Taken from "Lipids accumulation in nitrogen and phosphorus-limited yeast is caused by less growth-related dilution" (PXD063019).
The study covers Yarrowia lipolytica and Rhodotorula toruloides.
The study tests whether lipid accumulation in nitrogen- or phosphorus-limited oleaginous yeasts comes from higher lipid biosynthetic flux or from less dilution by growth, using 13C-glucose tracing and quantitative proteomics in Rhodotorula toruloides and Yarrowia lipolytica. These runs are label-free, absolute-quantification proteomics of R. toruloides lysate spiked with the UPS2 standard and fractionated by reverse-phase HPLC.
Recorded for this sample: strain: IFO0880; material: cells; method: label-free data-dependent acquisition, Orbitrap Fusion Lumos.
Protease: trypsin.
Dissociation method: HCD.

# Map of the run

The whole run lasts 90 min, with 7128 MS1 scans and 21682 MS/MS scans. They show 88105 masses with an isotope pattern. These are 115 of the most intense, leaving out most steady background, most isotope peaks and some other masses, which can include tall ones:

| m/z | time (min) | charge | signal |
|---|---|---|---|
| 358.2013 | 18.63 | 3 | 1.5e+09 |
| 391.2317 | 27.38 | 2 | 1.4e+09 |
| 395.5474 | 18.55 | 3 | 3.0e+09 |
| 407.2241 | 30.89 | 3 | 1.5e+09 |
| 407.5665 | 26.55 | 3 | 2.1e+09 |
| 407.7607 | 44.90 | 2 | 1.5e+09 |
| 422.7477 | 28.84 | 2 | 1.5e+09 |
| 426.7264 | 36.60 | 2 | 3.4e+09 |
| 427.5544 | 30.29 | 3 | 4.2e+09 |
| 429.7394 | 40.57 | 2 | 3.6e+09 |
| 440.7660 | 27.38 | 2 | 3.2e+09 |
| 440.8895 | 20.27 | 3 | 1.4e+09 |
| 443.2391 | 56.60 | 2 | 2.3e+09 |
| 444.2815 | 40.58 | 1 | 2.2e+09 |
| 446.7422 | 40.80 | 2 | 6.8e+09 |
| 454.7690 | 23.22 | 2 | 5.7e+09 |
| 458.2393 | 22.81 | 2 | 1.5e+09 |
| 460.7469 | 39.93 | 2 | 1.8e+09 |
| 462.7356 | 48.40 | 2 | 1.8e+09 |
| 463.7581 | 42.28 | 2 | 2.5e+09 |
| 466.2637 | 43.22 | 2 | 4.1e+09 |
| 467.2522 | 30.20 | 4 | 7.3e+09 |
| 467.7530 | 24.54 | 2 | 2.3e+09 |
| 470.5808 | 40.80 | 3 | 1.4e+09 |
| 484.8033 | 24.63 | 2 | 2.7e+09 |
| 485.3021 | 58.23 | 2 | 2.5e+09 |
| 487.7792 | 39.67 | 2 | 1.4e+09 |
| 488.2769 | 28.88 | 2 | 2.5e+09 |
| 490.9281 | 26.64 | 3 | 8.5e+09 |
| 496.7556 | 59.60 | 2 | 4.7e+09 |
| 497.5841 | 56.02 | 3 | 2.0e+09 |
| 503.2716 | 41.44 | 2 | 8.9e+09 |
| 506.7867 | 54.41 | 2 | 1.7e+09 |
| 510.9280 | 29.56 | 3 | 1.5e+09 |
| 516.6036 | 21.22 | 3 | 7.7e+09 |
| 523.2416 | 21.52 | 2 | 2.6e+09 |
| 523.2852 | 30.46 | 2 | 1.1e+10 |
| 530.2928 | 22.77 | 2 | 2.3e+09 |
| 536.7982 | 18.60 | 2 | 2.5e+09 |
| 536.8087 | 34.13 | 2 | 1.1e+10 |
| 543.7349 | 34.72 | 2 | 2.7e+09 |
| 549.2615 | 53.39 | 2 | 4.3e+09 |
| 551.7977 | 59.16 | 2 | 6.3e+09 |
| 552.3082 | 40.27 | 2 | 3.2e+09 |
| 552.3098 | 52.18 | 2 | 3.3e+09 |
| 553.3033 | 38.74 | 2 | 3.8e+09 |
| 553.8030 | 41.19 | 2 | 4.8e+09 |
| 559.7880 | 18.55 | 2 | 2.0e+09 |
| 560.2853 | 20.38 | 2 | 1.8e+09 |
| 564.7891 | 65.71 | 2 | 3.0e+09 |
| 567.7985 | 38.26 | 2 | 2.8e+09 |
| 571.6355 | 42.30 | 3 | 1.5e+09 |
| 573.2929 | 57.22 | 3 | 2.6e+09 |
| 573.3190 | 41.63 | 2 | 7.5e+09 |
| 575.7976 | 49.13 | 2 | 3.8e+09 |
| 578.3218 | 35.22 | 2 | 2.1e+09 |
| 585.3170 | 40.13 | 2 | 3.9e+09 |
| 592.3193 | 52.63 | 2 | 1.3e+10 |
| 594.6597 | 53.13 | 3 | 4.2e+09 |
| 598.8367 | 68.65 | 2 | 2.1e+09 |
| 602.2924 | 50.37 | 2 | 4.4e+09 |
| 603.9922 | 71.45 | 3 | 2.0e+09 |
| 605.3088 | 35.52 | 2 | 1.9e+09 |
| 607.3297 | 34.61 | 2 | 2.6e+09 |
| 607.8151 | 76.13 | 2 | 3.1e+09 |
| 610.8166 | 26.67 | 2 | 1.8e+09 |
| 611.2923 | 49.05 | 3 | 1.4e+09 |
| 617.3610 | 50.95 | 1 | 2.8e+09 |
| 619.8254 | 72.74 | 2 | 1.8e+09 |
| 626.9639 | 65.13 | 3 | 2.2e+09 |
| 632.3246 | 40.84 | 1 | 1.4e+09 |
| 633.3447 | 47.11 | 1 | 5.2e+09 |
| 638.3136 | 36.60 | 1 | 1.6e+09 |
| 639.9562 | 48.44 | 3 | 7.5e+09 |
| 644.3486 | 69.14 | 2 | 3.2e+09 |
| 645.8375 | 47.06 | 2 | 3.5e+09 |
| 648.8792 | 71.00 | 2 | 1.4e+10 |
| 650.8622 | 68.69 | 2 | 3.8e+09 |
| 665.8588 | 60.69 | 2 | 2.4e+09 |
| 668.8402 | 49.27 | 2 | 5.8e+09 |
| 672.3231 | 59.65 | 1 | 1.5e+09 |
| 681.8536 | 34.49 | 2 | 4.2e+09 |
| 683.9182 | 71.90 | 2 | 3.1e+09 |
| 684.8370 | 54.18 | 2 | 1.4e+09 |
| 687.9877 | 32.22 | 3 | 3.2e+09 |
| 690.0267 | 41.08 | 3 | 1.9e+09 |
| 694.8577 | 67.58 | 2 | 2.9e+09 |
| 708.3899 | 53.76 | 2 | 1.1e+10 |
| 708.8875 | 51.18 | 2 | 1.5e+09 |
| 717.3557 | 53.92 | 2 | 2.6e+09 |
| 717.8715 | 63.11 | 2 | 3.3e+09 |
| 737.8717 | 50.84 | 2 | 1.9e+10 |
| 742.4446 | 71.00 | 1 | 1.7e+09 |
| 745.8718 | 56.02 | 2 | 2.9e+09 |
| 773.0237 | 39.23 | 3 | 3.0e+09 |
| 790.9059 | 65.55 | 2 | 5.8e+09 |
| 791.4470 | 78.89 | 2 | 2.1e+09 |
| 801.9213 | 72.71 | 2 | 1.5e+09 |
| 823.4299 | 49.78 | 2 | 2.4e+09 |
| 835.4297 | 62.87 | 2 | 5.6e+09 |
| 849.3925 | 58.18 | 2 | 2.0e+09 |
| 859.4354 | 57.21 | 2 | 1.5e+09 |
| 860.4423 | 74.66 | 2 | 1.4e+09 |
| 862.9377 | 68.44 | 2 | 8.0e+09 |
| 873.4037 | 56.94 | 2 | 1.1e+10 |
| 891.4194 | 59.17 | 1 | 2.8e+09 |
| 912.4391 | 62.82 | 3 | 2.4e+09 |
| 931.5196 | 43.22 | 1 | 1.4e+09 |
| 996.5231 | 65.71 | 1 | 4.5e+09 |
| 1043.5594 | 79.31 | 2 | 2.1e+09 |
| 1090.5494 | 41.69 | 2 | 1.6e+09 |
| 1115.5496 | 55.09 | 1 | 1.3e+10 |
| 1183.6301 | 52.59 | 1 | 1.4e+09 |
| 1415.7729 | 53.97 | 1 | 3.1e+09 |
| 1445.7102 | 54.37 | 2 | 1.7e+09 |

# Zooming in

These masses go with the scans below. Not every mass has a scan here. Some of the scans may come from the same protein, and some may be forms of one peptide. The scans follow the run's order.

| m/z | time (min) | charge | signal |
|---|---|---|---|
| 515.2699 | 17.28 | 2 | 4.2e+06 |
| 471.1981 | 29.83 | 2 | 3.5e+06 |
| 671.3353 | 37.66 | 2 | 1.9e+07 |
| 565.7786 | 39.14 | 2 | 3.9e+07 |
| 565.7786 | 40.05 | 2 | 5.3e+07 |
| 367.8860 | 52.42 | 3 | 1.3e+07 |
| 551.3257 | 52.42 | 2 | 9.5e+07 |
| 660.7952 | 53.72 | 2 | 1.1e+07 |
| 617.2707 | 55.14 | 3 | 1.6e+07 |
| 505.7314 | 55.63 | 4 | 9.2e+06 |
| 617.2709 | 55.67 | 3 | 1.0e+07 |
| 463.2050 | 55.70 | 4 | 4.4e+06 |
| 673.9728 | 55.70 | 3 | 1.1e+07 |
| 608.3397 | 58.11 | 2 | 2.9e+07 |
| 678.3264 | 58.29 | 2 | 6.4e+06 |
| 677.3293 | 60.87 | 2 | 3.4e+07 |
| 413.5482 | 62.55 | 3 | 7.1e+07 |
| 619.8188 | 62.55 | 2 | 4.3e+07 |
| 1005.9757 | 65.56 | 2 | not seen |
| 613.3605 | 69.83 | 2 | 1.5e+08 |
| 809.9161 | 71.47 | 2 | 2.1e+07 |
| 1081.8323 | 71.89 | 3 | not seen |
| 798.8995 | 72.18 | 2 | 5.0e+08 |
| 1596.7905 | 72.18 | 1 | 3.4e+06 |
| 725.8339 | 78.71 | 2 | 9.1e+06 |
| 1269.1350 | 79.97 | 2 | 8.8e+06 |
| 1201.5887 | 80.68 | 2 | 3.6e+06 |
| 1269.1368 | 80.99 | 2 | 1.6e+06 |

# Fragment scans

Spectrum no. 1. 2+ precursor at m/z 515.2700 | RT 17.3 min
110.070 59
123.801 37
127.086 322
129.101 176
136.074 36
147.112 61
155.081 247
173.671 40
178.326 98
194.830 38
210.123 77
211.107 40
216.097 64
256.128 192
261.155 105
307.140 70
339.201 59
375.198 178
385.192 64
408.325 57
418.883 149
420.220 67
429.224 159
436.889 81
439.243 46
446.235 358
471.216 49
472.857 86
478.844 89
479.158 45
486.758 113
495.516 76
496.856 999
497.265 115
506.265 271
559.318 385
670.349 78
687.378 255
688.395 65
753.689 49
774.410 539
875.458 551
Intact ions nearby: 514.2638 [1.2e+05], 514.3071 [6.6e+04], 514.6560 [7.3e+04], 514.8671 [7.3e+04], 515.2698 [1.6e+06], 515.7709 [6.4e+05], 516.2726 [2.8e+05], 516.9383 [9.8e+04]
Peptide: GPTSQLANNK
Certainty: confident
Other possibilities: none in contention
From: Uncharacterized protein (FGENESH: predicted gene_3.598, A0A0K3CGL4)
Labelled peaks: 147.112 [y1+]; 261.155 [y2+]; 375.198 [y3+]; 446.235 [y4+]; 559.318 [y5+]; 687.378 [y6+]; 774.410 [y7+]; 875.458 [y8+]; 486.758 [y9++]; 155.081 [b2+]; 256.128 [b3+]; 471.216 [b5+]; 129.101 [y1-H2O+]; 670.349 [y6-NH3+]; 429.224 [y8-H2O++]; 127.086 [a2+]; 506.265 [p-H2O++]; 216.097 [internal SQ]

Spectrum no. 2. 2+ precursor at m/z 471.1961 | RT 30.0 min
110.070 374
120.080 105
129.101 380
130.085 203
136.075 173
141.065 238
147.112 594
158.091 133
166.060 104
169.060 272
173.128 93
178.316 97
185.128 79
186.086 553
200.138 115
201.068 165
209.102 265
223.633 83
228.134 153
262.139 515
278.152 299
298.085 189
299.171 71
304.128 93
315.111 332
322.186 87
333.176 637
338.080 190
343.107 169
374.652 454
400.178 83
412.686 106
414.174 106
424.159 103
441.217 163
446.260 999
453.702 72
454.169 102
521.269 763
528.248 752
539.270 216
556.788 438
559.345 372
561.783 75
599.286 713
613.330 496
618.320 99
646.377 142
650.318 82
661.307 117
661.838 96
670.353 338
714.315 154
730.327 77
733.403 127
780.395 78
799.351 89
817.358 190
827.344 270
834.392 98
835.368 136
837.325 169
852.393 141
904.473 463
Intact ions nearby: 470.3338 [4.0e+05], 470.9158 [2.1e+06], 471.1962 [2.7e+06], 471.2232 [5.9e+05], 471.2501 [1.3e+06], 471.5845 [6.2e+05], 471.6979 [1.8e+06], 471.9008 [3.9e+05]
Peptide: NC[Nethylmaleimide]ASYMK
Certainty: confident
Other possibilities: none in contention
From: Uncharacterized protein (FGENESH: predicted gene_17.107, A0A0K3CQX3)
Labelled peaks: 147.112 [y1+]; 278.152 [y2+]; 441.217 [y3+]; 528.248 [y4+]; 599.286 [y5+]; 827.344 [y6+]; 414.174 [y6++]; 343.107 [b2+]; 129.101 [y1-H2O+]; 130.085 [y1-NH3+]; 315.111 [a2+]; 136.075 [Y immonium]

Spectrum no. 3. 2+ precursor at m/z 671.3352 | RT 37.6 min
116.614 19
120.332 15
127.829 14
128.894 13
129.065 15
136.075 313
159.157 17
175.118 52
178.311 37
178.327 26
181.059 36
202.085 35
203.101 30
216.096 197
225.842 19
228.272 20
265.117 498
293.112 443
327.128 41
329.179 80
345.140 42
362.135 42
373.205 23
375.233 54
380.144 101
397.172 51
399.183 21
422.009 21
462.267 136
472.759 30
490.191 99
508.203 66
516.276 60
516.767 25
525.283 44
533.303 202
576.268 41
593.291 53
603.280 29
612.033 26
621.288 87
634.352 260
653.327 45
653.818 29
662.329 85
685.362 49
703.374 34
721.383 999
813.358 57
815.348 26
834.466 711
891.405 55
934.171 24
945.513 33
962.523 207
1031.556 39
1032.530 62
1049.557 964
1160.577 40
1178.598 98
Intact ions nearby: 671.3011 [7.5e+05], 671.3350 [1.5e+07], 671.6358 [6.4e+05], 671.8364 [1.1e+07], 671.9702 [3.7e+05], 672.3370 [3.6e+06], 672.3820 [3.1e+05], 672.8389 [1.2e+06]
Peptide: YESQLSTASSLR
Certainty: confident
Other possibilities: none in contention
From: BY PROTMAP: gi|472580434|gb|EMS18234.1| Homeodomain-like containing protein [Rhodosporidium toruloides NP11] gi|647395147|emb|CDR36351.1| RHTO0S02e00826g1_1 [Rhodosporidium toruloides] (FGENESH: predicted gene_1.425, A0A0K3C4K6)
Labelled peaks: 175.118 [y1+]; 375.233 [y3+]; 462.267 [y4+]; 533.303 [y5+]; 634.352 [y6+]; 721.383 [y7+]; 834.466 [y8+]; 962.523 [y9+]; 1049.557 [y10+]; 525.283 [y10++]; 1178.598 [y11+]; 293.112 [b2+]; 380.144 [b3+]; 508.203 [b4+]; 621.288 [b5+]; 516.276 [y5-NH3+]; 703.374 [y7-H2O+]; 472.759 [y9-H2O++]; 1031.556 [y10-H2O+]; 1032.530 [y10-NH3+]; 516.767 [y10-NH3++]; 1160.577 [y11-H2O+]; 362.135 [b3-H2O+]; 490.191 [b4-H2O+]; 603.280 [b5-H2O+]; 265.117 [a2+]; 593.291 [a5+]; 662.329 [p-H2O++]; 216.096 [internal SQ]; 327.128 [internal ESQ-H2O]; 329.179 [internal SQL]; 345.140 [internal ESQ]; 373.205 [internal LSTA]; 136.075 [Y immonium]

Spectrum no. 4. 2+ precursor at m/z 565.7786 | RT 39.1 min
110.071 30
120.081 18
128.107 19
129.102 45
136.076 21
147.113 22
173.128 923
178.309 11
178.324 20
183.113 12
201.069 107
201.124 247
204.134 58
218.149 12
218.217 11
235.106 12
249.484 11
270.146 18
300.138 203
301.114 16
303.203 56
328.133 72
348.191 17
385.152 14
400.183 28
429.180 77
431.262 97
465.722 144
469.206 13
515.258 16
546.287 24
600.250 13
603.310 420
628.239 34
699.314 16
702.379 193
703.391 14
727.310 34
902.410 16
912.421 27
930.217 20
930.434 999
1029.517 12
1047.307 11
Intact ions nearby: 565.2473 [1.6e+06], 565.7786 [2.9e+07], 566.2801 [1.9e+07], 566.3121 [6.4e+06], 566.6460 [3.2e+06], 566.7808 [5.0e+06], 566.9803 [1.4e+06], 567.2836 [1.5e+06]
Peptide: TVC[Nethylmaleimide]VGDGAVGK
Certainty: confident
Other possibilities: none in contention
From: Ras-related C3 botulinum toxin substrate 3 (Rt10032_c05g2440, A0A511KDI6)
Labelled peaks: 147.113 [y1+]; 204.134 [y2+]; 303.203 [y3+]; 431.262 [y5+]; 546.287 [y6+]; 603.310 [y7+]; 702.379 [y8+]; 930.434 [y9+]; 465.722 [y9++]; 515.258 [y10++]; 201.124 [b2+]; 429.180 [b3+]; 129.102 [y1-H2O+]; 912.421 [y9-H2O+]; 183.113 [b2-H2O+]; 173.128 [a2+]; 300.138 [internal VC[Nethylmaleimide]-CO]; 301.114 [internal GDGA]; 328.133 [internal VC[Nethylmaleimide]]; 385.152 [internal C[Nethylmaleimide]VG]

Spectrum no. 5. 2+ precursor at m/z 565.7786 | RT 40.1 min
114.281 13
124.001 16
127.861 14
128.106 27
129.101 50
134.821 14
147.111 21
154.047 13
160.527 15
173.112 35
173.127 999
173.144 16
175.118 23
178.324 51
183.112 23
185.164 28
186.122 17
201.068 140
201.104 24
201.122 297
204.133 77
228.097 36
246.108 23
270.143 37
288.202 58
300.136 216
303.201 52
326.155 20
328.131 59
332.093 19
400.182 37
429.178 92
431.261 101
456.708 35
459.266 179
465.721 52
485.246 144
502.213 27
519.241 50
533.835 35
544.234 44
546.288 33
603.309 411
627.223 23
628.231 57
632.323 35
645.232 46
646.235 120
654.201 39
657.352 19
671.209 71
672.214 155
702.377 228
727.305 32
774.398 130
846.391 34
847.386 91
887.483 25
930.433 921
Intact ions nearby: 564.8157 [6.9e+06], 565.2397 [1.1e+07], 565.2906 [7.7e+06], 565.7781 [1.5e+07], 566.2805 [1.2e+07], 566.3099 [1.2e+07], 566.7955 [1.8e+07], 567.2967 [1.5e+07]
Same precursor as scan 4. Shared peaks include that scan's y2+, y3+, y5+, y6+, y7+, y8+, y9+ and y9++.
Peptide: TVC[Nethylmaleimide]VGDGAVGK
Certainty: confident
Other possibilities: none in contention
From: Ras-related C3 botulinum toxin substrate 3 (Rt10032_c05g2440, A0A511KDI6)
Labelled peaks: 147.111 [y1+]; 204.133 [y2+]; 303.201 [y3+]; 431.261 [y5+]; 546.288 [y6+]; 603.309 [y7+]; 702.377 [y8+]; 930.433 [y9+]; 465.721 [y9++]; 201.122 [b2+]; 429.178 [b3+]; 129.101 [y1-H2O+]; 186.122 [y2-H2O+]; 456.708 [y9-H2O++]; 183.112 [b2-H2O+]; 173.127 [a2+]; 300.136 [internal VC[Nethylmaleimide]-CO]; 328.131 [internal VC[Nethylmaleimide]]

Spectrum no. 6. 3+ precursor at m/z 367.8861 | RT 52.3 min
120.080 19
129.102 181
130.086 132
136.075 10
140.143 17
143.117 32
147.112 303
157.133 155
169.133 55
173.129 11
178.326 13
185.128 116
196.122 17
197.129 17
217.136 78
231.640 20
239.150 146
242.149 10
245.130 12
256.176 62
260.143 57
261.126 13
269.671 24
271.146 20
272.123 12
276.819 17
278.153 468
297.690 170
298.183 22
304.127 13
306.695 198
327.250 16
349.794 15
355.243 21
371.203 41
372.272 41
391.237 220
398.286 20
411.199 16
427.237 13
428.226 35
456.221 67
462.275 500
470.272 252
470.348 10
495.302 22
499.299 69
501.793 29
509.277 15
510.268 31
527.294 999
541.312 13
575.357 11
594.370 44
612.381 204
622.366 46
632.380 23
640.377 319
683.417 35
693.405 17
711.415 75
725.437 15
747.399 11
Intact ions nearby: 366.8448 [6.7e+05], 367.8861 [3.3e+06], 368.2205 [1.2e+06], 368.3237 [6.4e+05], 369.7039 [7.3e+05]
Peptide: VRVDGLALMK
Certainty: confident
Other possibilities: none in contention
From: Eukaryotic translation initiation factor 3 subunit H (FGENESH: predicted gene_1.383, A0A0K3C769)
Labelled peaks: 147.112 [y1+]; 278.153 [y2+]; 391.237 [y3+]; 196.122 [y3++]; 462.275 [y4+]; 231.640 [y4++]; 575.357 [y5+]; 632.380 [y6+]; 747.399 [y7+]; 501.793 [y9++]; 256.176 [b2+]; 355.243 [b3+]; 470.272 [b4+]; 527.294 [b5+]; 640.377 [b6+]; 711.415 [b7+]; 129.102 [y1-H2O+]; 130.086 [y1-NH3+]; 260.143 [y2-H2O+]; 261.126 [y2-NH3+]; 239.150 [b2-NH3+]; 120.080 [b2-NH3++]; 510.268 [b5-NH3+]; 622.366 [b6-H2O+]; 693.405 [b7-H2O+]; 327.250 [a3+]; 499.299 [a5+]; 612.381 [a6+]; 683.417 [a7+]; 157.133 [internal LA-CO]; 185.128 [internal LA]; 217.136 [internal LM-CO]; 242.149 [internal GLA]; 245.130 [internal LM]; 272.123 [internal VDG]; 371.203 [internal RVD]; 428.226 [internal RVDG]

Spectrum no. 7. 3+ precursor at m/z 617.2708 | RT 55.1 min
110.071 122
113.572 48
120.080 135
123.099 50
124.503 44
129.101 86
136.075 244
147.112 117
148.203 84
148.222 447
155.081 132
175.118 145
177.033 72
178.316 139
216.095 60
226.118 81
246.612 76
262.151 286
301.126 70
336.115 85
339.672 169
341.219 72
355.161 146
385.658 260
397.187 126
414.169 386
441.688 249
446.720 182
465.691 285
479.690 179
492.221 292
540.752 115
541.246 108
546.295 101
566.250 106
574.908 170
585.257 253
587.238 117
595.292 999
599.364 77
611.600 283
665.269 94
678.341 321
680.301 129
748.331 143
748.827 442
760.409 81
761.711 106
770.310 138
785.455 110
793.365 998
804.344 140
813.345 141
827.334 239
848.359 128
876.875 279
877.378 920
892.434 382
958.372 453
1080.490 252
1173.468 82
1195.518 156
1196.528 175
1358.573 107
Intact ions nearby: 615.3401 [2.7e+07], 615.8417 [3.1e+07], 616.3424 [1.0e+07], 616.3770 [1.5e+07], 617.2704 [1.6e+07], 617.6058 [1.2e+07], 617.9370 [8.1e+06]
Peptide: PGAEHYDGMVDC[Nethylmaleimide]FRK
Certainty: confident
Other possibilities: none in contention
From: Mitochondrial carrier (AAT19DRAFT_10635, A0A2S9ZZB0)
Labelled peaks: 147.112 [y1+]; 678.341 [y4+]; 339.672 [y4++]; 793.365 [y5+]; 397.187 [y5++]; 892.434 [y6+]; 446.720 [y6++]; 1080.490 [y8+]; 540.752 [y8++]; 1195.518 [y9+]; 748.331 [y11++]; 848.359 [y13++]; 876.875 [y14++]; 155.081 [b2+]; 226.118 [b3+]; 355.161 [b4+]; 492.221 [b5+]; 246.612 [b5++]; 770.310 [b7+]; 385.658 [b7++]; 827.334 [b8+]; 414.169 [b8++]; 958.372 [b9+]; 479.690 [b9++]; 129.101 [y1-H2O+]; 611.600 [p-NH3+++]; 301.126 [internal HY]; 110.071 [H immonium]; 120.080 [F immonium]; 136.075 [Y immonium]; 1196.528 [y9+ 13C]

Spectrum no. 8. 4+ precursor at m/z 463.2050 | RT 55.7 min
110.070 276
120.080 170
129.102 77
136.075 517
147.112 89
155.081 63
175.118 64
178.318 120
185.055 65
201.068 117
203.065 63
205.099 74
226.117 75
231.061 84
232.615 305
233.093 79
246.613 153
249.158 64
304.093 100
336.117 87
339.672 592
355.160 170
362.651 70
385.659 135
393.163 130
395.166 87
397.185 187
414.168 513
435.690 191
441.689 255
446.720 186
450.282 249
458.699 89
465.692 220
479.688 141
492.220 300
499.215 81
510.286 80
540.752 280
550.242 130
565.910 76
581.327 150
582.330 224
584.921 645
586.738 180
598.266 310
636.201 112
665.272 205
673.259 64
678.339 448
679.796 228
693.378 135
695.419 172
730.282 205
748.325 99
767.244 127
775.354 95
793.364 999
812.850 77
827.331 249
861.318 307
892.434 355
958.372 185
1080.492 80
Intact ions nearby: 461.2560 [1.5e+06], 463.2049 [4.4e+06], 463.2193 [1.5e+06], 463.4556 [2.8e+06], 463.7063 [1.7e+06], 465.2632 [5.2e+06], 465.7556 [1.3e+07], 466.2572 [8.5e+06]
The same neutral mass as scan 7, at another charge. Recurring here: that scan's y4++, y5+, y5++, y6+, y6++, y8+, y8++ and y11++.
Peptide: PGAEHYDGMVDC[Nethylmaleimide]FRK
Certainty: confident
Other possibilities: none in contention
From: Mitochondrial carrier (AAT19DRAFT_10635, A0A2S9ZZB0)
Labelled peaks: 147.112 [y1+]; 450.282 [y3+]; 678.339 [y4+]; 339.672 [y4++]; 793.364 [y5+]; 397.185 [y5++]; 892.434 [y6+]; 446.720 [y6++]; 1080.492 [y8+]; 540.752 [y8++]; 598.266 [y9++]; 679.796 [y10++]; 748.325 [y11++]; 499.215 [y11+++]; 812.850 [y12++]; 565.910 [y13+++]; 584.921 [y14+++]; 155.081 [b2+]; 226.117 [b3+]; 355.160 [b4+]; 492.220 [b5+]; 246.613 [b5++]; 385.659 [b7++]; 827.331 [b8+]; 414.168 [b8++]; 958.372 [b9+]; 479.688 [b9++]; 586.738 [b11++]; 129.102 [y1-H2O+]; 775.354 [y5-H2O+]; 458.699 [p-H2O++++]; 304.093 [internal DGM]; 336.117 [internal YDG]; 395.166 [internal GAEH]; 110.070 [H immonium]; 120.080 [F immonium]; 136.075 [Y immonium]

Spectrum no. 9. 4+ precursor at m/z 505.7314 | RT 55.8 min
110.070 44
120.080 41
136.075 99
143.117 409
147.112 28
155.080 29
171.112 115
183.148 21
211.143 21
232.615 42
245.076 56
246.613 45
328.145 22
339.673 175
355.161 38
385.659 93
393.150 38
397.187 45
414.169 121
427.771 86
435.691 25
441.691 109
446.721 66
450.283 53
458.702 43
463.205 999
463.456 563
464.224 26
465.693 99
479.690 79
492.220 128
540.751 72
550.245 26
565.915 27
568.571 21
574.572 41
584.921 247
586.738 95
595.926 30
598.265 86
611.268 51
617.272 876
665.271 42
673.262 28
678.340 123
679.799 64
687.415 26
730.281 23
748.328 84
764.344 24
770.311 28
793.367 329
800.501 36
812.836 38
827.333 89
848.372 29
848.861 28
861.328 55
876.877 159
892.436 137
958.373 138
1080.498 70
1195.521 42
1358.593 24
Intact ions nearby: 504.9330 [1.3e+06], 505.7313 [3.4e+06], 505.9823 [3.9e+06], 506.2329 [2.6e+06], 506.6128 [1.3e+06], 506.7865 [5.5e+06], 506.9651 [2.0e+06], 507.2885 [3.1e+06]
Against scan 8, the neutral mass is about 170.11 Da heavier. Shared peaks include scan 8's y6++, y8+, y8++, y9++, y10++, y11++, y13+++ and y14+++.
Peptide: AVPGAEHYDGMVDC[Nethylmaleimide]FRK
Certainty: confident
Other possibilities: none in contention
From: Mitochondrial carrier (AAT19DRAFT_10635, A0A2S9ZZB0)
Labelled peaks: 147.112 [y1+]; 450.283 [y3+]; 678.340 [y4+]; 339.673 [y4++]; 793.367 [y5+]; 397.187 [y5++]; 892.436 [y6+]; 446.721 [y6++]; 1080.498 [y8+]; 540.751 [y8++]; 1195.521 [y9+]; 598.265 [y9++]; 1358.593 [y10+]; 679.799 [y10++]; 748.328 [y11++]; 848.372 [y13++]; 565.915 [y13+++]; 876.877 [y14++]; 584.921 [y14+++]; 617.272 [y15+++]; 463.205 [y15++++]; 171.112 [b2+]; 143.117 [a2+]; 155.080 [internal PG]; 355.161 [internal PGAE]; 492.220 [internal PGAEH]; 110.070 [H immonium]; 120.080 [F immonium]; 136.075 [Y immonium]; 463.456 [y15++++ 13C]

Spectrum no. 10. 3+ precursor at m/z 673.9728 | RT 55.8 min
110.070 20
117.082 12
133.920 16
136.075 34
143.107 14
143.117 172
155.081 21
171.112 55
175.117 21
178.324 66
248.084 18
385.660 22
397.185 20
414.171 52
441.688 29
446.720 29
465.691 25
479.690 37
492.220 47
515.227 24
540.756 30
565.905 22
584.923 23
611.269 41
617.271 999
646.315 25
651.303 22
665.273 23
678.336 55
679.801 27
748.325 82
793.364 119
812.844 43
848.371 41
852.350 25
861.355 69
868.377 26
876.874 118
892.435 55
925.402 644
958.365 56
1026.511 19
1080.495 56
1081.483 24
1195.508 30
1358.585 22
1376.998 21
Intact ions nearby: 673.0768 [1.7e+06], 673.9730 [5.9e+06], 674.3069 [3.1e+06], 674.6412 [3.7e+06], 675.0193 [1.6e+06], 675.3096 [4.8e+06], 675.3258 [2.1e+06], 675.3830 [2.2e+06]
Same neutral mass as scan 9, at another charge and at about the same time. Recurring here: that scan's y9+, y10+, y10++, y11++, y13++, y14++, y14+++ and y15+++.
Peptide: AVPGAEHYDGMVDC[Nethylmaleimide]FRK
Certainty: confident
Other possibilities: none in contention
From: Mitochondrial carrier (AAT19DRAFT_10635, A0A2S9ZZB0)
Labelled peaks: 678.336 [y4+]; 793.364 [y5+]; 397.185 [y5++]; 892.435 [y6+]; 446.720 [y6++]; 1080.495 [y8+]; 540.756 [y8++]; 1195.508 [y9+]; 1358.585 [y10+]; 679.801 [y10++]; 748.325 [y11++]; 812.844 [y12++]; 848.371 [y13++]; 876.874 [y14++]; 584.923 [y14+++]; 925.402 [y15++]; 617.271 [y15+++]; 171.112 [b2+]; 868.377 [y14-NH3++]; 143.117 [a2+]; 155.081 [internal PG]; 492.220 [internal PGAEH]; 110.070 [H immonium]; 136.075 [Y immonium]

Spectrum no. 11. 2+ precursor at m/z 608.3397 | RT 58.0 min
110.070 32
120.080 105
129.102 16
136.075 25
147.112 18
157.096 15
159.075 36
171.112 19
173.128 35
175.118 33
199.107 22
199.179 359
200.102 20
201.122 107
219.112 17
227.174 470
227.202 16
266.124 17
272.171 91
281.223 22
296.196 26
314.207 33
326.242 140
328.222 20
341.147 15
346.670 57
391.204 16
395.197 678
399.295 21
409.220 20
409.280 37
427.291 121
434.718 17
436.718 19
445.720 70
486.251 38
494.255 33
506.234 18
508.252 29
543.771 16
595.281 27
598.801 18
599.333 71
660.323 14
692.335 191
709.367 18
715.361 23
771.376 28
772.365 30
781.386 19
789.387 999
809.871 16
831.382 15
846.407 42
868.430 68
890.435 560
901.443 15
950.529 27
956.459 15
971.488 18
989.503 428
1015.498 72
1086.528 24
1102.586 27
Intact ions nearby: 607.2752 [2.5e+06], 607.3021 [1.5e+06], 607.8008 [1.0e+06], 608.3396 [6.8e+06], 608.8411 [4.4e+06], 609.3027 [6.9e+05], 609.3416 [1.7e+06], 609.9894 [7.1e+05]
Peptide: LLVTPPGESFR
Certainty: confident
Other possibilities: none in contention
From: Armadillo-type fold (AAT19DRAFT_16480, A0A2T0A3L8)
Labelled peaks: 175.118 [y1+]; 409.220 [y3+]; 595.281 [y5+]; 692.335 [y6+]; 346.670 [y6++]; 789.387 [y7+]; 395.197 [y7++]; 890.435 [y8+]; 445.720 [y8++]; 989.503 [y9+]; 1102.586 [y10+]; 227.174 [b2+]; 326.242 [b3+]; 427.291 [b4+]; 391.204 [y3-H2O+]; 771.376 [y7-H2O+]; 772.365 [y7-NH3+]; 436.718 [y8-H2O++]; 971.488 [y9-H2O+]; 486.251 [y9-H2O++]; 409.280 [b4-H2O+]; 199.179 [a2+]; 399.295 [a4+]; 599.333 [p-H2O++]; 171.112 [internal TP-CO]; 173.128 [internal VT-CO]; 199.107 [internal TP]; 201.122 [internal VT]; 296.196 [internal LVT-H2O]; 314.207 [internal LVT]; 120.080 [F immonium]

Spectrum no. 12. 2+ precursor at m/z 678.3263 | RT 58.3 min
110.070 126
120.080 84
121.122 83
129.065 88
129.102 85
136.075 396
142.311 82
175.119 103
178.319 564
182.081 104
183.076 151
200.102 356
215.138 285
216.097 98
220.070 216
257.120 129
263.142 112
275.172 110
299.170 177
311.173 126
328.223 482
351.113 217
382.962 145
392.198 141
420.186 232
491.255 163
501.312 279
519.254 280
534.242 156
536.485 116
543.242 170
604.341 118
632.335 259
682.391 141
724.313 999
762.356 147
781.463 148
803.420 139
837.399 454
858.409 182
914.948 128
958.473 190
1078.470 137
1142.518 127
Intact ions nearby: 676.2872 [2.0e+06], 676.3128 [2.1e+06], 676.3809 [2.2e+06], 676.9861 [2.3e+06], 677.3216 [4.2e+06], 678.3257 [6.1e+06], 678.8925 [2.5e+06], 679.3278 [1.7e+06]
Peptide: unidentified

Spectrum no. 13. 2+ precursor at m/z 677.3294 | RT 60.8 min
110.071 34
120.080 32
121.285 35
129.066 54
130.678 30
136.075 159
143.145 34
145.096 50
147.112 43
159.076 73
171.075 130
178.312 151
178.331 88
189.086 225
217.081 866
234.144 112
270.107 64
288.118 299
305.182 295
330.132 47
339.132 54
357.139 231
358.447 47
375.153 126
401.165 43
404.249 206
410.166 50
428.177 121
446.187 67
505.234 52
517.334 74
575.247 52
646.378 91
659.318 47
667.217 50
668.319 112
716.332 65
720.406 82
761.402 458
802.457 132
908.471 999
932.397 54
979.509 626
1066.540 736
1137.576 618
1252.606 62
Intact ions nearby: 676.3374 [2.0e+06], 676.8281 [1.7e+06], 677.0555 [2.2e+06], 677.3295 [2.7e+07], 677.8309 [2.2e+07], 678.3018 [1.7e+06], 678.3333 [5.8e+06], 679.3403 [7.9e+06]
Peptide: TDASAFDELVASK
Certainty: confident
Other possibilities: none in contention
From: Armadillo-type fold (AAT19DRAFT_16480, A0A2T0A3L8)
Labelled peaks: 147.112 [y1+]; 234.144 [y2+]; 305.182 [y3+]; 404.249 [y4+]; 517.334 [y5+]; 646.378 [y6+]; 761.402 [y7+]; 908.471 [y8+]; 979.509 [y9+]; 1066.540 [y10+]; 1137.576 [y11+]; 1252.606 [y12+]; 217.081 [b2+]; 288.118 [b3+]; 375.153 [b4+]; 446.187 [b5+]; 270.107 [b3-H2O+]; 357.139 [b4-H2O+]; 428.177 [b5-H2O+]; 575.247 [b6-H2O+]; 932.397 [b9-H2O+]; 189.086 [a2+]; 668.319 [p-H2O++]; 159.076 [internal AS]; 120.080 [F immonium]

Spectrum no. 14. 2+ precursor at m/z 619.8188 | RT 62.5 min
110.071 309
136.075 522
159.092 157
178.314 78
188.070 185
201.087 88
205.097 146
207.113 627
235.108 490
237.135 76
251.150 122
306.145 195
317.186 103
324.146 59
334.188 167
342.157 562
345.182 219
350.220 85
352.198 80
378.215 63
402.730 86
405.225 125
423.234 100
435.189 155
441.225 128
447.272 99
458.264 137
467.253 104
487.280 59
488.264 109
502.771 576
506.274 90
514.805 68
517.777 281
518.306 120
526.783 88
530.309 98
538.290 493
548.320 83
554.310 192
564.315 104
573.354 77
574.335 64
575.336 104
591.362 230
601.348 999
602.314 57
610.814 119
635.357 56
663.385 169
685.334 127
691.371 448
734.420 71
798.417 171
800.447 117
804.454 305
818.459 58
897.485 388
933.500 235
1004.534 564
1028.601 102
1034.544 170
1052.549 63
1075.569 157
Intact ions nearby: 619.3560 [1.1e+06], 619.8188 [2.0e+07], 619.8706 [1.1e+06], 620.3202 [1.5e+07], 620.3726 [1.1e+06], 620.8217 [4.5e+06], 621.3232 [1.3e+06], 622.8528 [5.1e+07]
Peptide: YAAELHLVHW
Certainty: confident
Other possibilities: none in contention
From: Carbonic anhydrase 2 (CA2, P00921, Bos taurus), a common contaminant
Labelled peaks: 205.097 [y1+]; 342.157 [y2+]; 441.225 [y3+]; 554.310 [y4+]; 691.371 [y5+]; 804.454 [y6+]; 402.730 [y6++]; 933.500 [y7+]; 467.253 [y7++]; 1004.534 [y8+]; 502.771 [y8++]; 1075.569 [y9+]; 538.290 [y9++]; 235.108 [b2+]; 306.145 [b3+]; 435.189 [b4+]; 685.334 [b6+]; 798.417 [b7+]; 897.485 [b8+]; 1034.544 [b9+]; 517.777 [b9++]; 324.146 [y2-H2O+]; 207.113 [a2+]; 610.814 [p-H2O++]; 201.087 [internal AE]; 237.135 [internal VH]; 251.150 [internal LH]; 350.220 [internal HLV]; 487.280 [internal HLVH]; 110.071 [H immonium]; 136.075 [Y immonium]; 159.092 [W immonium]

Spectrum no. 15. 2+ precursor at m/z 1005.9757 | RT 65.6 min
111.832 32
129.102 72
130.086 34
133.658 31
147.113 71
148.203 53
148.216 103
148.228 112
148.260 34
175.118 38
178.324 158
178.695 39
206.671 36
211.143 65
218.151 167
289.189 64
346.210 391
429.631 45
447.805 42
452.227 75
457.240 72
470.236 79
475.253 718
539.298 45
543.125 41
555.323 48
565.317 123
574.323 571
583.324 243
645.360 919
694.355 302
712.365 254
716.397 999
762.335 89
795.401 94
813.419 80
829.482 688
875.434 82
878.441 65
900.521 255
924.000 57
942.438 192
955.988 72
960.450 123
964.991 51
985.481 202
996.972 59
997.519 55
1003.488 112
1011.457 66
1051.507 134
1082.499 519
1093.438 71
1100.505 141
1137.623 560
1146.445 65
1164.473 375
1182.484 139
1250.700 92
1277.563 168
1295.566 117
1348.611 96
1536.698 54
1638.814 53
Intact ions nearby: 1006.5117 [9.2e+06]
Peptide: EPSRLETM[Oxidation]C[Trioxidation]ALAAVEGAAK
Certainty: fairly confident
Other possibilities: none in contention
From: Eukaryotic translation initiation factor 3 subunit H (FGENESH: predicted gene_1.383, A0A0K3C769)
Labelled peaks: 147.113 [y1+]; 218.151 [y2+]; 289.189 [y3+]; 346.210 [y4+]; 475.253 [y5+]; 574.323 [y6+]; 645.360 [y7+]; 716.397 [y8+]; 829.482 [y9+]; 900.521 [y10+]; 1051.507 [y11+]; 470.236 [b4+]; 583.324 [b5+]; 712.365 [b6+]; 813.419 [b7+]; 960.450 [b8+]; 1182.484 [b10+]; 1295.566 [b11+]; 1536.698 [b14+]; 129.102 [y1-H2O+]; 130.086 [y1-NH3+]; 457.240 [y5-H2O+]; 452.227 [b4-H2O+]; 565.317 [b5-H2O+]; 694.355 [b6-H2O+]; 795.401 [b7-H2O+]; 942.438 [b8-H2O+]; 1093.438 [b9-H2O+]; 1164.473 [b10-H2O+]; 1277.563 [b11-H2O+]; 996.972 [p-H2O++]

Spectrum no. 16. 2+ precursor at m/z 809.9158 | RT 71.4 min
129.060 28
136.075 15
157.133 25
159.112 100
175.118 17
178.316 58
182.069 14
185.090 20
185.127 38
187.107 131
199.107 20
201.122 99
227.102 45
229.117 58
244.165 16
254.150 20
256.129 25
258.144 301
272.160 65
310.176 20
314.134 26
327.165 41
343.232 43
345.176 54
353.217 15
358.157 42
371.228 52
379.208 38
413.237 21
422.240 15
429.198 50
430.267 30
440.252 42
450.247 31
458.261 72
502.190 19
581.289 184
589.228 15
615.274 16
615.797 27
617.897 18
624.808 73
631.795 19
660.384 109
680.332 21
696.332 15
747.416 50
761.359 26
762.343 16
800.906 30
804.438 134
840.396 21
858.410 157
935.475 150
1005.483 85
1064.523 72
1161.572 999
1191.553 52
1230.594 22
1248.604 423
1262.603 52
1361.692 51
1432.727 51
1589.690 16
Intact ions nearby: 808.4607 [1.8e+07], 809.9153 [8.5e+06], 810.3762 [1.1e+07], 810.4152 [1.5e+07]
Peptide: SVALSPEMGSPIAGFR
Certainty: confident
Other possibilities: none in contention
From: M-phase inducer phosphatase (FGENESH: predicted gene_7.196, A0A0K3CHD7)
Labelled peaks: 175.118 [y1+]; 379.208 [y3+]; 450.247 [y4+]; 660.384 [y6+]; 747.416 [y7+]; 804.438 [y8+]; 935.475 [y9+]; 1064.523 [y10+]; 1161.572 [y11+]; 581.289 [y11++]; 1248.604 [y12+]; 624.808 [y12++]; 1361.692 [y13+]; 1432.727 [y14+]; 187.107 [b2+]; 258.144 [b3+]; 371.228 [b4+]; 458.261 [b5+]; 1230.594 [y12-H2O+]; 615.797 [y12-H2O++]; 353.217 [b4-H2O+]; 440.252 [b5-H2O+]; 159.112 [a2+]; 343.232 [a4+]; 430.267 [a5+]; 800.906 [p-H2O++]; 157.133 [internal AL-CO]; 185.127 [internal AL]; 199.107 [internal PE-CO]; 201.122 [internal LS]; 227.102 [internal PE]; 254.150 [internal ALS-H2O]; 272.160 [internal ALS]; 314.134 [internal SPE]

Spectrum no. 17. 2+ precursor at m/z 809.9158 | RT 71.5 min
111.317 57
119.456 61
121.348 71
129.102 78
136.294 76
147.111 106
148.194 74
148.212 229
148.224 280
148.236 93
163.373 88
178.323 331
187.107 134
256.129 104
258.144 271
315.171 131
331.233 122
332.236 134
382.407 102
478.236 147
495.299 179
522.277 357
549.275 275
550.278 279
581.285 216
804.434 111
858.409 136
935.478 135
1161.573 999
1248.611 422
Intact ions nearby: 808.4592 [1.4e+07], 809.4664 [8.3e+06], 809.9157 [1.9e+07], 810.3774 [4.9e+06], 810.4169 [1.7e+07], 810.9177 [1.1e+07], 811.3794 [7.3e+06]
Same precursor as scan 16 and at about the same time. Shared peaks include scan 16's b2+, b3+, y8+, y9+, y11+, y11++ and y12+.
Peptide: SVALSPEMGSPIAGFR
Certainty: fairly confident
Other possibilities: none in contention
From: M-phase inducer phosphatase (FGENESH: predicted gene_7.196, A0A0K3CHD7)
Labelled peaks: 804.434 [y8+]; 935.478 [y9+]; 1161.573 [y11+]; 581.285 [y11++]; 1248.611 [y12+]; 187.107 [b2+]; 258.144 [b3+]

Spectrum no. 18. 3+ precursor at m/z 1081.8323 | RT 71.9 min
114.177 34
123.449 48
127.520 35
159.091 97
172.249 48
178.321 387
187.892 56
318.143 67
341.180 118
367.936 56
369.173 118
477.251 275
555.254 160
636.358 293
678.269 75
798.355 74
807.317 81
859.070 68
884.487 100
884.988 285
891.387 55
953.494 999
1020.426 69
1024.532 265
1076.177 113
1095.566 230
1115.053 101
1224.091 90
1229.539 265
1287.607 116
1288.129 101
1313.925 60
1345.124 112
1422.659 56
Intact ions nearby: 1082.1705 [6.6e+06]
Peptide: [Gln->pyro-Glu]-QSGLWDGASMGRPSYSQDELAAPGYPLGHGR
Certainty: fairly confident
Other possibilities: none in contention
From: BY PROTMAP: gi|342320908|gb|EGU12846.1| Proteophosphoglycan ppg4 [Rhodotorula glutinis ATCC 204091] (FGENESH: predicted gene_5.222, A0A0K3CHZ4)
Labelled peaks: 636.358 [y6+]; 953.494 [y9+]; 477.251 [y9++]; 1024.532 [y10+]; 1095.566 [y11+]; 1287.607 [y25++]; 1345.124 [y26++]; 369.173 [b4+]; 555.254 [b5+]; 1229.539 [b12+]; 341.180 [a4+]; 318.143 [internal PGY]; 678.269 [internal PSYSQD]; 159.091 [W immonium]

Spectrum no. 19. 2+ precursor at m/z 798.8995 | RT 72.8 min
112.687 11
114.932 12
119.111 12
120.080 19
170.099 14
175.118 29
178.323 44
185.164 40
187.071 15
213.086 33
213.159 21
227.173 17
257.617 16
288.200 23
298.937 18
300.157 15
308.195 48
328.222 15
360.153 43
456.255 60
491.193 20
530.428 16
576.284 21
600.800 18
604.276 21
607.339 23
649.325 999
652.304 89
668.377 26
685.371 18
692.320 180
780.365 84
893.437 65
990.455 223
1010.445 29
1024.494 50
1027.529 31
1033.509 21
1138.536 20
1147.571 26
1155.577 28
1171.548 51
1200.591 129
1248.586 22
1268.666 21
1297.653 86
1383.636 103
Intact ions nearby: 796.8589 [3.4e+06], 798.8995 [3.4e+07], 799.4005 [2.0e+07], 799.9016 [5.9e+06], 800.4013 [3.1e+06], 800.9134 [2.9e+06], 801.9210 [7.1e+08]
Peptide: EGLPPLPMTDEEIR
Certainty: fairly confident
Other possibilities: none in contention
From: Eukaryotic translation initiation factor 3 subunit H (FGENESH: predicted gene_1.383, A0A0K3C769)
Labelled peaks: 175.118 [y1+]; 288.200 [y2+]; 990.455 [y8+]; 1200.591 [y10+]; 600.800 [y10++]; 1297.653 [y11+]; 649.325 [y11++]; 187.071 [b2+]; 300.157 [b3+]; 607.339 [b6+]; 1033.509 [b10-H2O+]; 308.195 [internal LPP]

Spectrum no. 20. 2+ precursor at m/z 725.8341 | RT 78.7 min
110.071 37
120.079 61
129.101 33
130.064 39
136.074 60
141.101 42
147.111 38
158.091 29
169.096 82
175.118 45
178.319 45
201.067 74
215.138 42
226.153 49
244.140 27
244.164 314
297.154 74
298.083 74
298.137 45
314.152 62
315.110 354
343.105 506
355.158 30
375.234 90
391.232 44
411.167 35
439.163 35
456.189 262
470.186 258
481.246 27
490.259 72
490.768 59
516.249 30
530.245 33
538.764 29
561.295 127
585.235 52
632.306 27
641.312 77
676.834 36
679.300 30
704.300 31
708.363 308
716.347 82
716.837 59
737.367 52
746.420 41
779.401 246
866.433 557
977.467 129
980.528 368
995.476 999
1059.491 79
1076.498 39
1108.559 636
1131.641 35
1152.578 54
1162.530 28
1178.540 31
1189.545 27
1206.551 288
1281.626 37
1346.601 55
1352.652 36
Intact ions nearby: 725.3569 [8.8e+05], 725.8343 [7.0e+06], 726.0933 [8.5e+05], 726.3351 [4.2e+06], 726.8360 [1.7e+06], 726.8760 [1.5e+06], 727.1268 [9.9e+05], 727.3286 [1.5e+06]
Peptide: NC[Nethylmaleimide]IESAFADLSR
Certainty: confident
Other possibilities: none in contention
From: PAN2-PAN3 deadenylation complex subunit PAN3 (PAN3, A0A061BGX9)
Labelled peaks: 175.118 [y1+]; 375.234 [y3+]; 490.259 [y4+]; 561.295 [y5+]; 708.363 [y6+]; 779.401 [y7+]; 866.433 [y8+]; 995.476 [y9+]; 1108.559 [y10+]; 343.105 [b2+]; 456.189 [b3+]; 585.235 [b4+]; 158.091 [y1-NH3+]; 244.140 [y2-H2O+]; 977.467 [y9-H2O+]; 439.163 [b3-NH3+]; 315.110 [a2+]; 120.079 [F immonium]

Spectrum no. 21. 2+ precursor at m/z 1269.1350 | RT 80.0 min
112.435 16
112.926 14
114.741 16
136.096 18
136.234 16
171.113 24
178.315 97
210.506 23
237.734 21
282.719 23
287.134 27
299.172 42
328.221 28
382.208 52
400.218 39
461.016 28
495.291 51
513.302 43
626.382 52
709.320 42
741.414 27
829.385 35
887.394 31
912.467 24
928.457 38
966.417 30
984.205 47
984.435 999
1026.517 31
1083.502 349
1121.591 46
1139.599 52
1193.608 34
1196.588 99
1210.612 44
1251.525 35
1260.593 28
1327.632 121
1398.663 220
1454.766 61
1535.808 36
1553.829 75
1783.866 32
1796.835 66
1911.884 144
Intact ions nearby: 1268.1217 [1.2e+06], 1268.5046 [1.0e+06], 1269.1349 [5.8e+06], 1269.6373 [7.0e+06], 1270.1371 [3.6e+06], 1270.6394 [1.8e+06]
Peptide: LGQTLLN[Deamidated]GNNIAMIVPGRGPEDEQ
Certainty: confident
Other possibilities: none in contention
From: LSM complex subunit LSM5 (LSM5, A0A511KQU9)
Labelled peaks: 887.394 [y8+]; 984.435 [y9+]; 1083.502 [y10+]; 1196.588 [y11+]; 1327.632 [y12+]; 1398.663 [y13+]; 1796.835 [y17+]; 1911.884 [y18+]; 171.113 [b2+]; 299.172 [b3+]; 400.218 [b4+]; 513.302 [b5+]; 626.382 [b6+]; 741.414 [b7+]; 912.467 [b9+]; 1026.517 [b10+]; 1139.599 [b11+]; 1454.766 [b14+]; 1553.829 [b15+]; 966.417 [y9-H2O+]; 382.208 [b4-H2O+]; 495.291 [b5-H2O+]; 1121.591 [b11-H2O+]; 1193.608 [b12-NH3+]; 1535.808 [b15-H2O+]; 287.134 [internal GQT]; 328.221 [internal TLL]

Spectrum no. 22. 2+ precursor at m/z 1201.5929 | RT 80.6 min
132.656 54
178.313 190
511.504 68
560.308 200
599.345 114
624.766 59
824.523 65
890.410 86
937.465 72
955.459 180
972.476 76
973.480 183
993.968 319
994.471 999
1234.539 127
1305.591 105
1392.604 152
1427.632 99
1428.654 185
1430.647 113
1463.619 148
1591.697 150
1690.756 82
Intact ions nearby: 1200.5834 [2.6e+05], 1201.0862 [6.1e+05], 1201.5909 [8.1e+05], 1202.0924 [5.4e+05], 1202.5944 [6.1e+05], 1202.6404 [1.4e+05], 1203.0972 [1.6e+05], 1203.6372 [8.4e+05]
Peptide: LSALDVLVQASASQEAADGSEGAGR
Certainty: fairly confident
Other possibilities: none in contention
From: BY PROTMAP: gi|472580434|gb|EMS18234.1| Homeodomain-like containing protein [Rhodosporidium toruloides NP11] gi|647395147|emb|CDR36351.1| RHTO0S02e00826g1_1 [Rhodosporidium toruloides] (FGENESH: predicted gene_1.425, A0A0K3C4K6)
Labelled peaks: 890.410 [y10+]; 1234.539 [y13+]; 1305.591 [y14+]; 1392.604 [y15+]; 1463.619 [y16+]; 1591.697 [y17+]; 1690.756 [y18+]; 599.345 [b6+]

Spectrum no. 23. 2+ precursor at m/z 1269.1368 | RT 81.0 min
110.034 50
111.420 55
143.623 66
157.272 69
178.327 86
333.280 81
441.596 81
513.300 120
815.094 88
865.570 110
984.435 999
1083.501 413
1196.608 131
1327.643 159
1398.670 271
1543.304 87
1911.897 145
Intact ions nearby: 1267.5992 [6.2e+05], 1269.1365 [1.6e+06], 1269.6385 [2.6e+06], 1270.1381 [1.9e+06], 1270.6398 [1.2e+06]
Same precursor as scan 21. Recurring here: that scan's b5+, y9+, y10+, y11+, y12+, y13+ and y18+.
Peptide: LGQTLLN[Deamidated]GNNIAMIVPGRGPEDEQ
Certainty: leaning
Other possibilities: LGQTLLNGN[Deamidated]NIAMIVPGRGPEDEQ [doubtful]; LGQTLLNGNN[Deamidated]IAMIVPGRGPEDEQ [doubtful]
From: LSM complex subunit LSM5 (LSM5, A0A511KQU9)
Labelled peaks (best match): 984.435 [y9+]; 1083.501 [y10+]; 1196.608 [y11+]; 1327.643 [y12+]; 1398.670 [y13+]; 1911.897 [y18+]; 513.300 [b5+]

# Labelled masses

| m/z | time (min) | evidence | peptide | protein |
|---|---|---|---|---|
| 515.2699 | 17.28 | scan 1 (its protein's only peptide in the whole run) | GPTSQLANNK | Uncharacterized protein (A0A0K3CGL4) (rests on one peptide) |
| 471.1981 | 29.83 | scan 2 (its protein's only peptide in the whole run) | NC[Nethylmaleimide]ASYMK | Uncharacterized protein (A0A0K3CQX3) (rests on one peptide) |
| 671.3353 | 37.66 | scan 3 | YESQLSTASSLR | BY PROTMAP: gi|472580434|gb|EMS18234.1| Homeodomain-like containing protein [Rhodosporidium toruloides NP11] gi|647395147|emb|CDR36351.1| RHTO0S02e00826g1_1 [Rhodosporidium toruloides] (A0A0K3C4K6) |
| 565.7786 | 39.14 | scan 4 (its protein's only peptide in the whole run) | TVC[Nethylmaleimide]VGDGAVGK | Ras-related C3 botulinum toxin substrate 3 (A0A511KDI6) (rests on one peptide) |
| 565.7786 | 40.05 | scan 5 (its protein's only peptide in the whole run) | TVC[Nethylmaleimide]VGDGAVGK | Ras-related C3 botulinum toxin substrate 3 (A0A511KDI6) (rests on one peptide) |
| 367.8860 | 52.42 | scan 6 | VRVDGLALMK | Eukaryotic translation initiation factor 3 subunit H (A0A0K3C769) |
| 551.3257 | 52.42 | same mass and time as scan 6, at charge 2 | VRVDGLALMK | Eukaryotic translation initiation factor 3 subunit H (A0A0K3C769) |
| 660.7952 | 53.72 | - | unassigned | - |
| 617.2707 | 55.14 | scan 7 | PGAEHYDGMVDC[Nethylmaleimide]FRK | Mitochondrial carrier (A0A2S9ZZB0) |
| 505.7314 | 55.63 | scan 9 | AVPGAEHYDGMVDC[Nethylmaleimide]FRK | Mitochondrial carrier (A0A2S9ZZB0) |
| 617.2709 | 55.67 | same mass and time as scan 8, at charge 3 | PGAEHYDGMVDC[Nethylmaleimide]FRK | Mitochondrial carrier (A0A2S9ZZB0) |
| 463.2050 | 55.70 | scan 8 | PGAEHYDGMVDC[Nethylmaleimide]FRK | Mitochondrial carrier (A0A2S9ZZB0) |
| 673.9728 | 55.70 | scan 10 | AVPGAEHYDGMVDC[Nethylmaleimide]FRK | Mitochondrial carrier (A0A2S9ZZB0) |
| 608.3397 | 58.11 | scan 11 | LLVTPPGESFR | Armadillo-type fold (A0A2T0A3L8) |
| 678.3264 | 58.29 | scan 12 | unassigned | - |
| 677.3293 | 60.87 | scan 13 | TDASAFDELVASK | Armadillo-type fold (A0A2T0A3L8) |
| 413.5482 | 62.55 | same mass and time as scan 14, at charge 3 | YAAELHLVHW | CA2 of Bos taurus, a contaminant |
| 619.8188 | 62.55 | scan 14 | YAAELHLVHW | CA2 of Bos taurus, a contaminant |
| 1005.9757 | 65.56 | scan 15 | EPSRLETM[Oxidation]C[Trioxidation]ALAAVEGAAK | Eukaryotic translation initiation factor 3 subunit H (A0A0K3C769) |
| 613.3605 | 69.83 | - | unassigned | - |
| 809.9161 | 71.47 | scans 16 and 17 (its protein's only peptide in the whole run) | SVALSPEMGSPIAGFR | M-phase inducer phosphatase (A0A0K3CHD7) (rests on one peptide) |
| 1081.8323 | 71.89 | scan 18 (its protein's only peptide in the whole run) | [Gln->pyro-Glu]-QSGLWDGASMGRPSYSQDELAAPGYPLGHGR | BY PROTMAP: gi|342320908|gb|EGU12846.1| Proteophosphoglycan ppg4 [Rhodotorula glutinis ATCC 204091] (A0A0K3CHZ4) (rests on one peptide) |
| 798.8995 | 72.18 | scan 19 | EGLPPLPMTDEEIR | Eukaryotic translation initiation factor 3 subunit H (A0A0K3C769) |
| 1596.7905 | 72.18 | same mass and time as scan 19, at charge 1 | EGLPPLPMTDEEIR | Eukaryotic translation initiation factor 3 subunit H (A0A0K3C769) |
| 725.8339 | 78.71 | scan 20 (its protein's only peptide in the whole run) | NC[Nethylmaleimide]IESAFADLSR | PAN3 (rests on one peptide) |
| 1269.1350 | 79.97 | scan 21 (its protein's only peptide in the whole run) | LGQTLLN[Deamidated]GNNIAMIVPGRGPEDEQ | LSM5 (rests on one peptide) |
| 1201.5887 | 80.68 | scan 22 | LSALDVLVQASASQEAADGSEGAGR | BY PROTMAP: gi|472580434|gb|EMS18234.1| Homeodomain-like containing protein [Rhodosporidium toruloides NP11] gi|647395147|emb|CDR36351.1| RHTO0S02e00826g1_1 [Rhodosporidium toruloides] (A0A0K3C4K6) |
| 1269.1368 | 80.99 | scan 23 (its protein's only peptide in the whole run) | LGQTLLN[Deamidated]GNNIAMIVPGRGPEDEQ (uncertain) | LSM5 (rests on one peptide) |

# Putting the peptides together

- Scans 3 and 22: 2 peptides of BY PROTMAP: gi|472580434|gb|EMS18234.1| Homeodomain-like containing protein [Rhodosporidium toruloides NP11] gi|647395147|emb|CDR36351.1| RHTO0S02e00826g1_1 [Rhodosporidium toruloides] (FGENESH: predicted gene_1.425, A0A0K3C4K6). These scans cover residues 113-124 and 529-553 of its 688 residues.
- Scans 6, 15 and 19: 3 peptides of Eukaryotic translation initiation factor 3 subunit H (FGENESH: predicted gene_1.383, A0A0K3C769). These scans cover residues 48-57, 379-392 and 397-415 of its 445 residues.
- Scans 7, 8, 9 and 10: 2 peptides of Mitochondrial carrier (AAT19DRAFT_10635, A0A2S9ZZB0). These scans cover residues 46-62 of its 303 residues.
- Scans 11 and 13: 2 peptides of Armadillo-type fold (AAT19DRAFT_16480, A0A2T0A3L8). These scans cover residues 641-653 and 1265-1275 of its 2843 residues.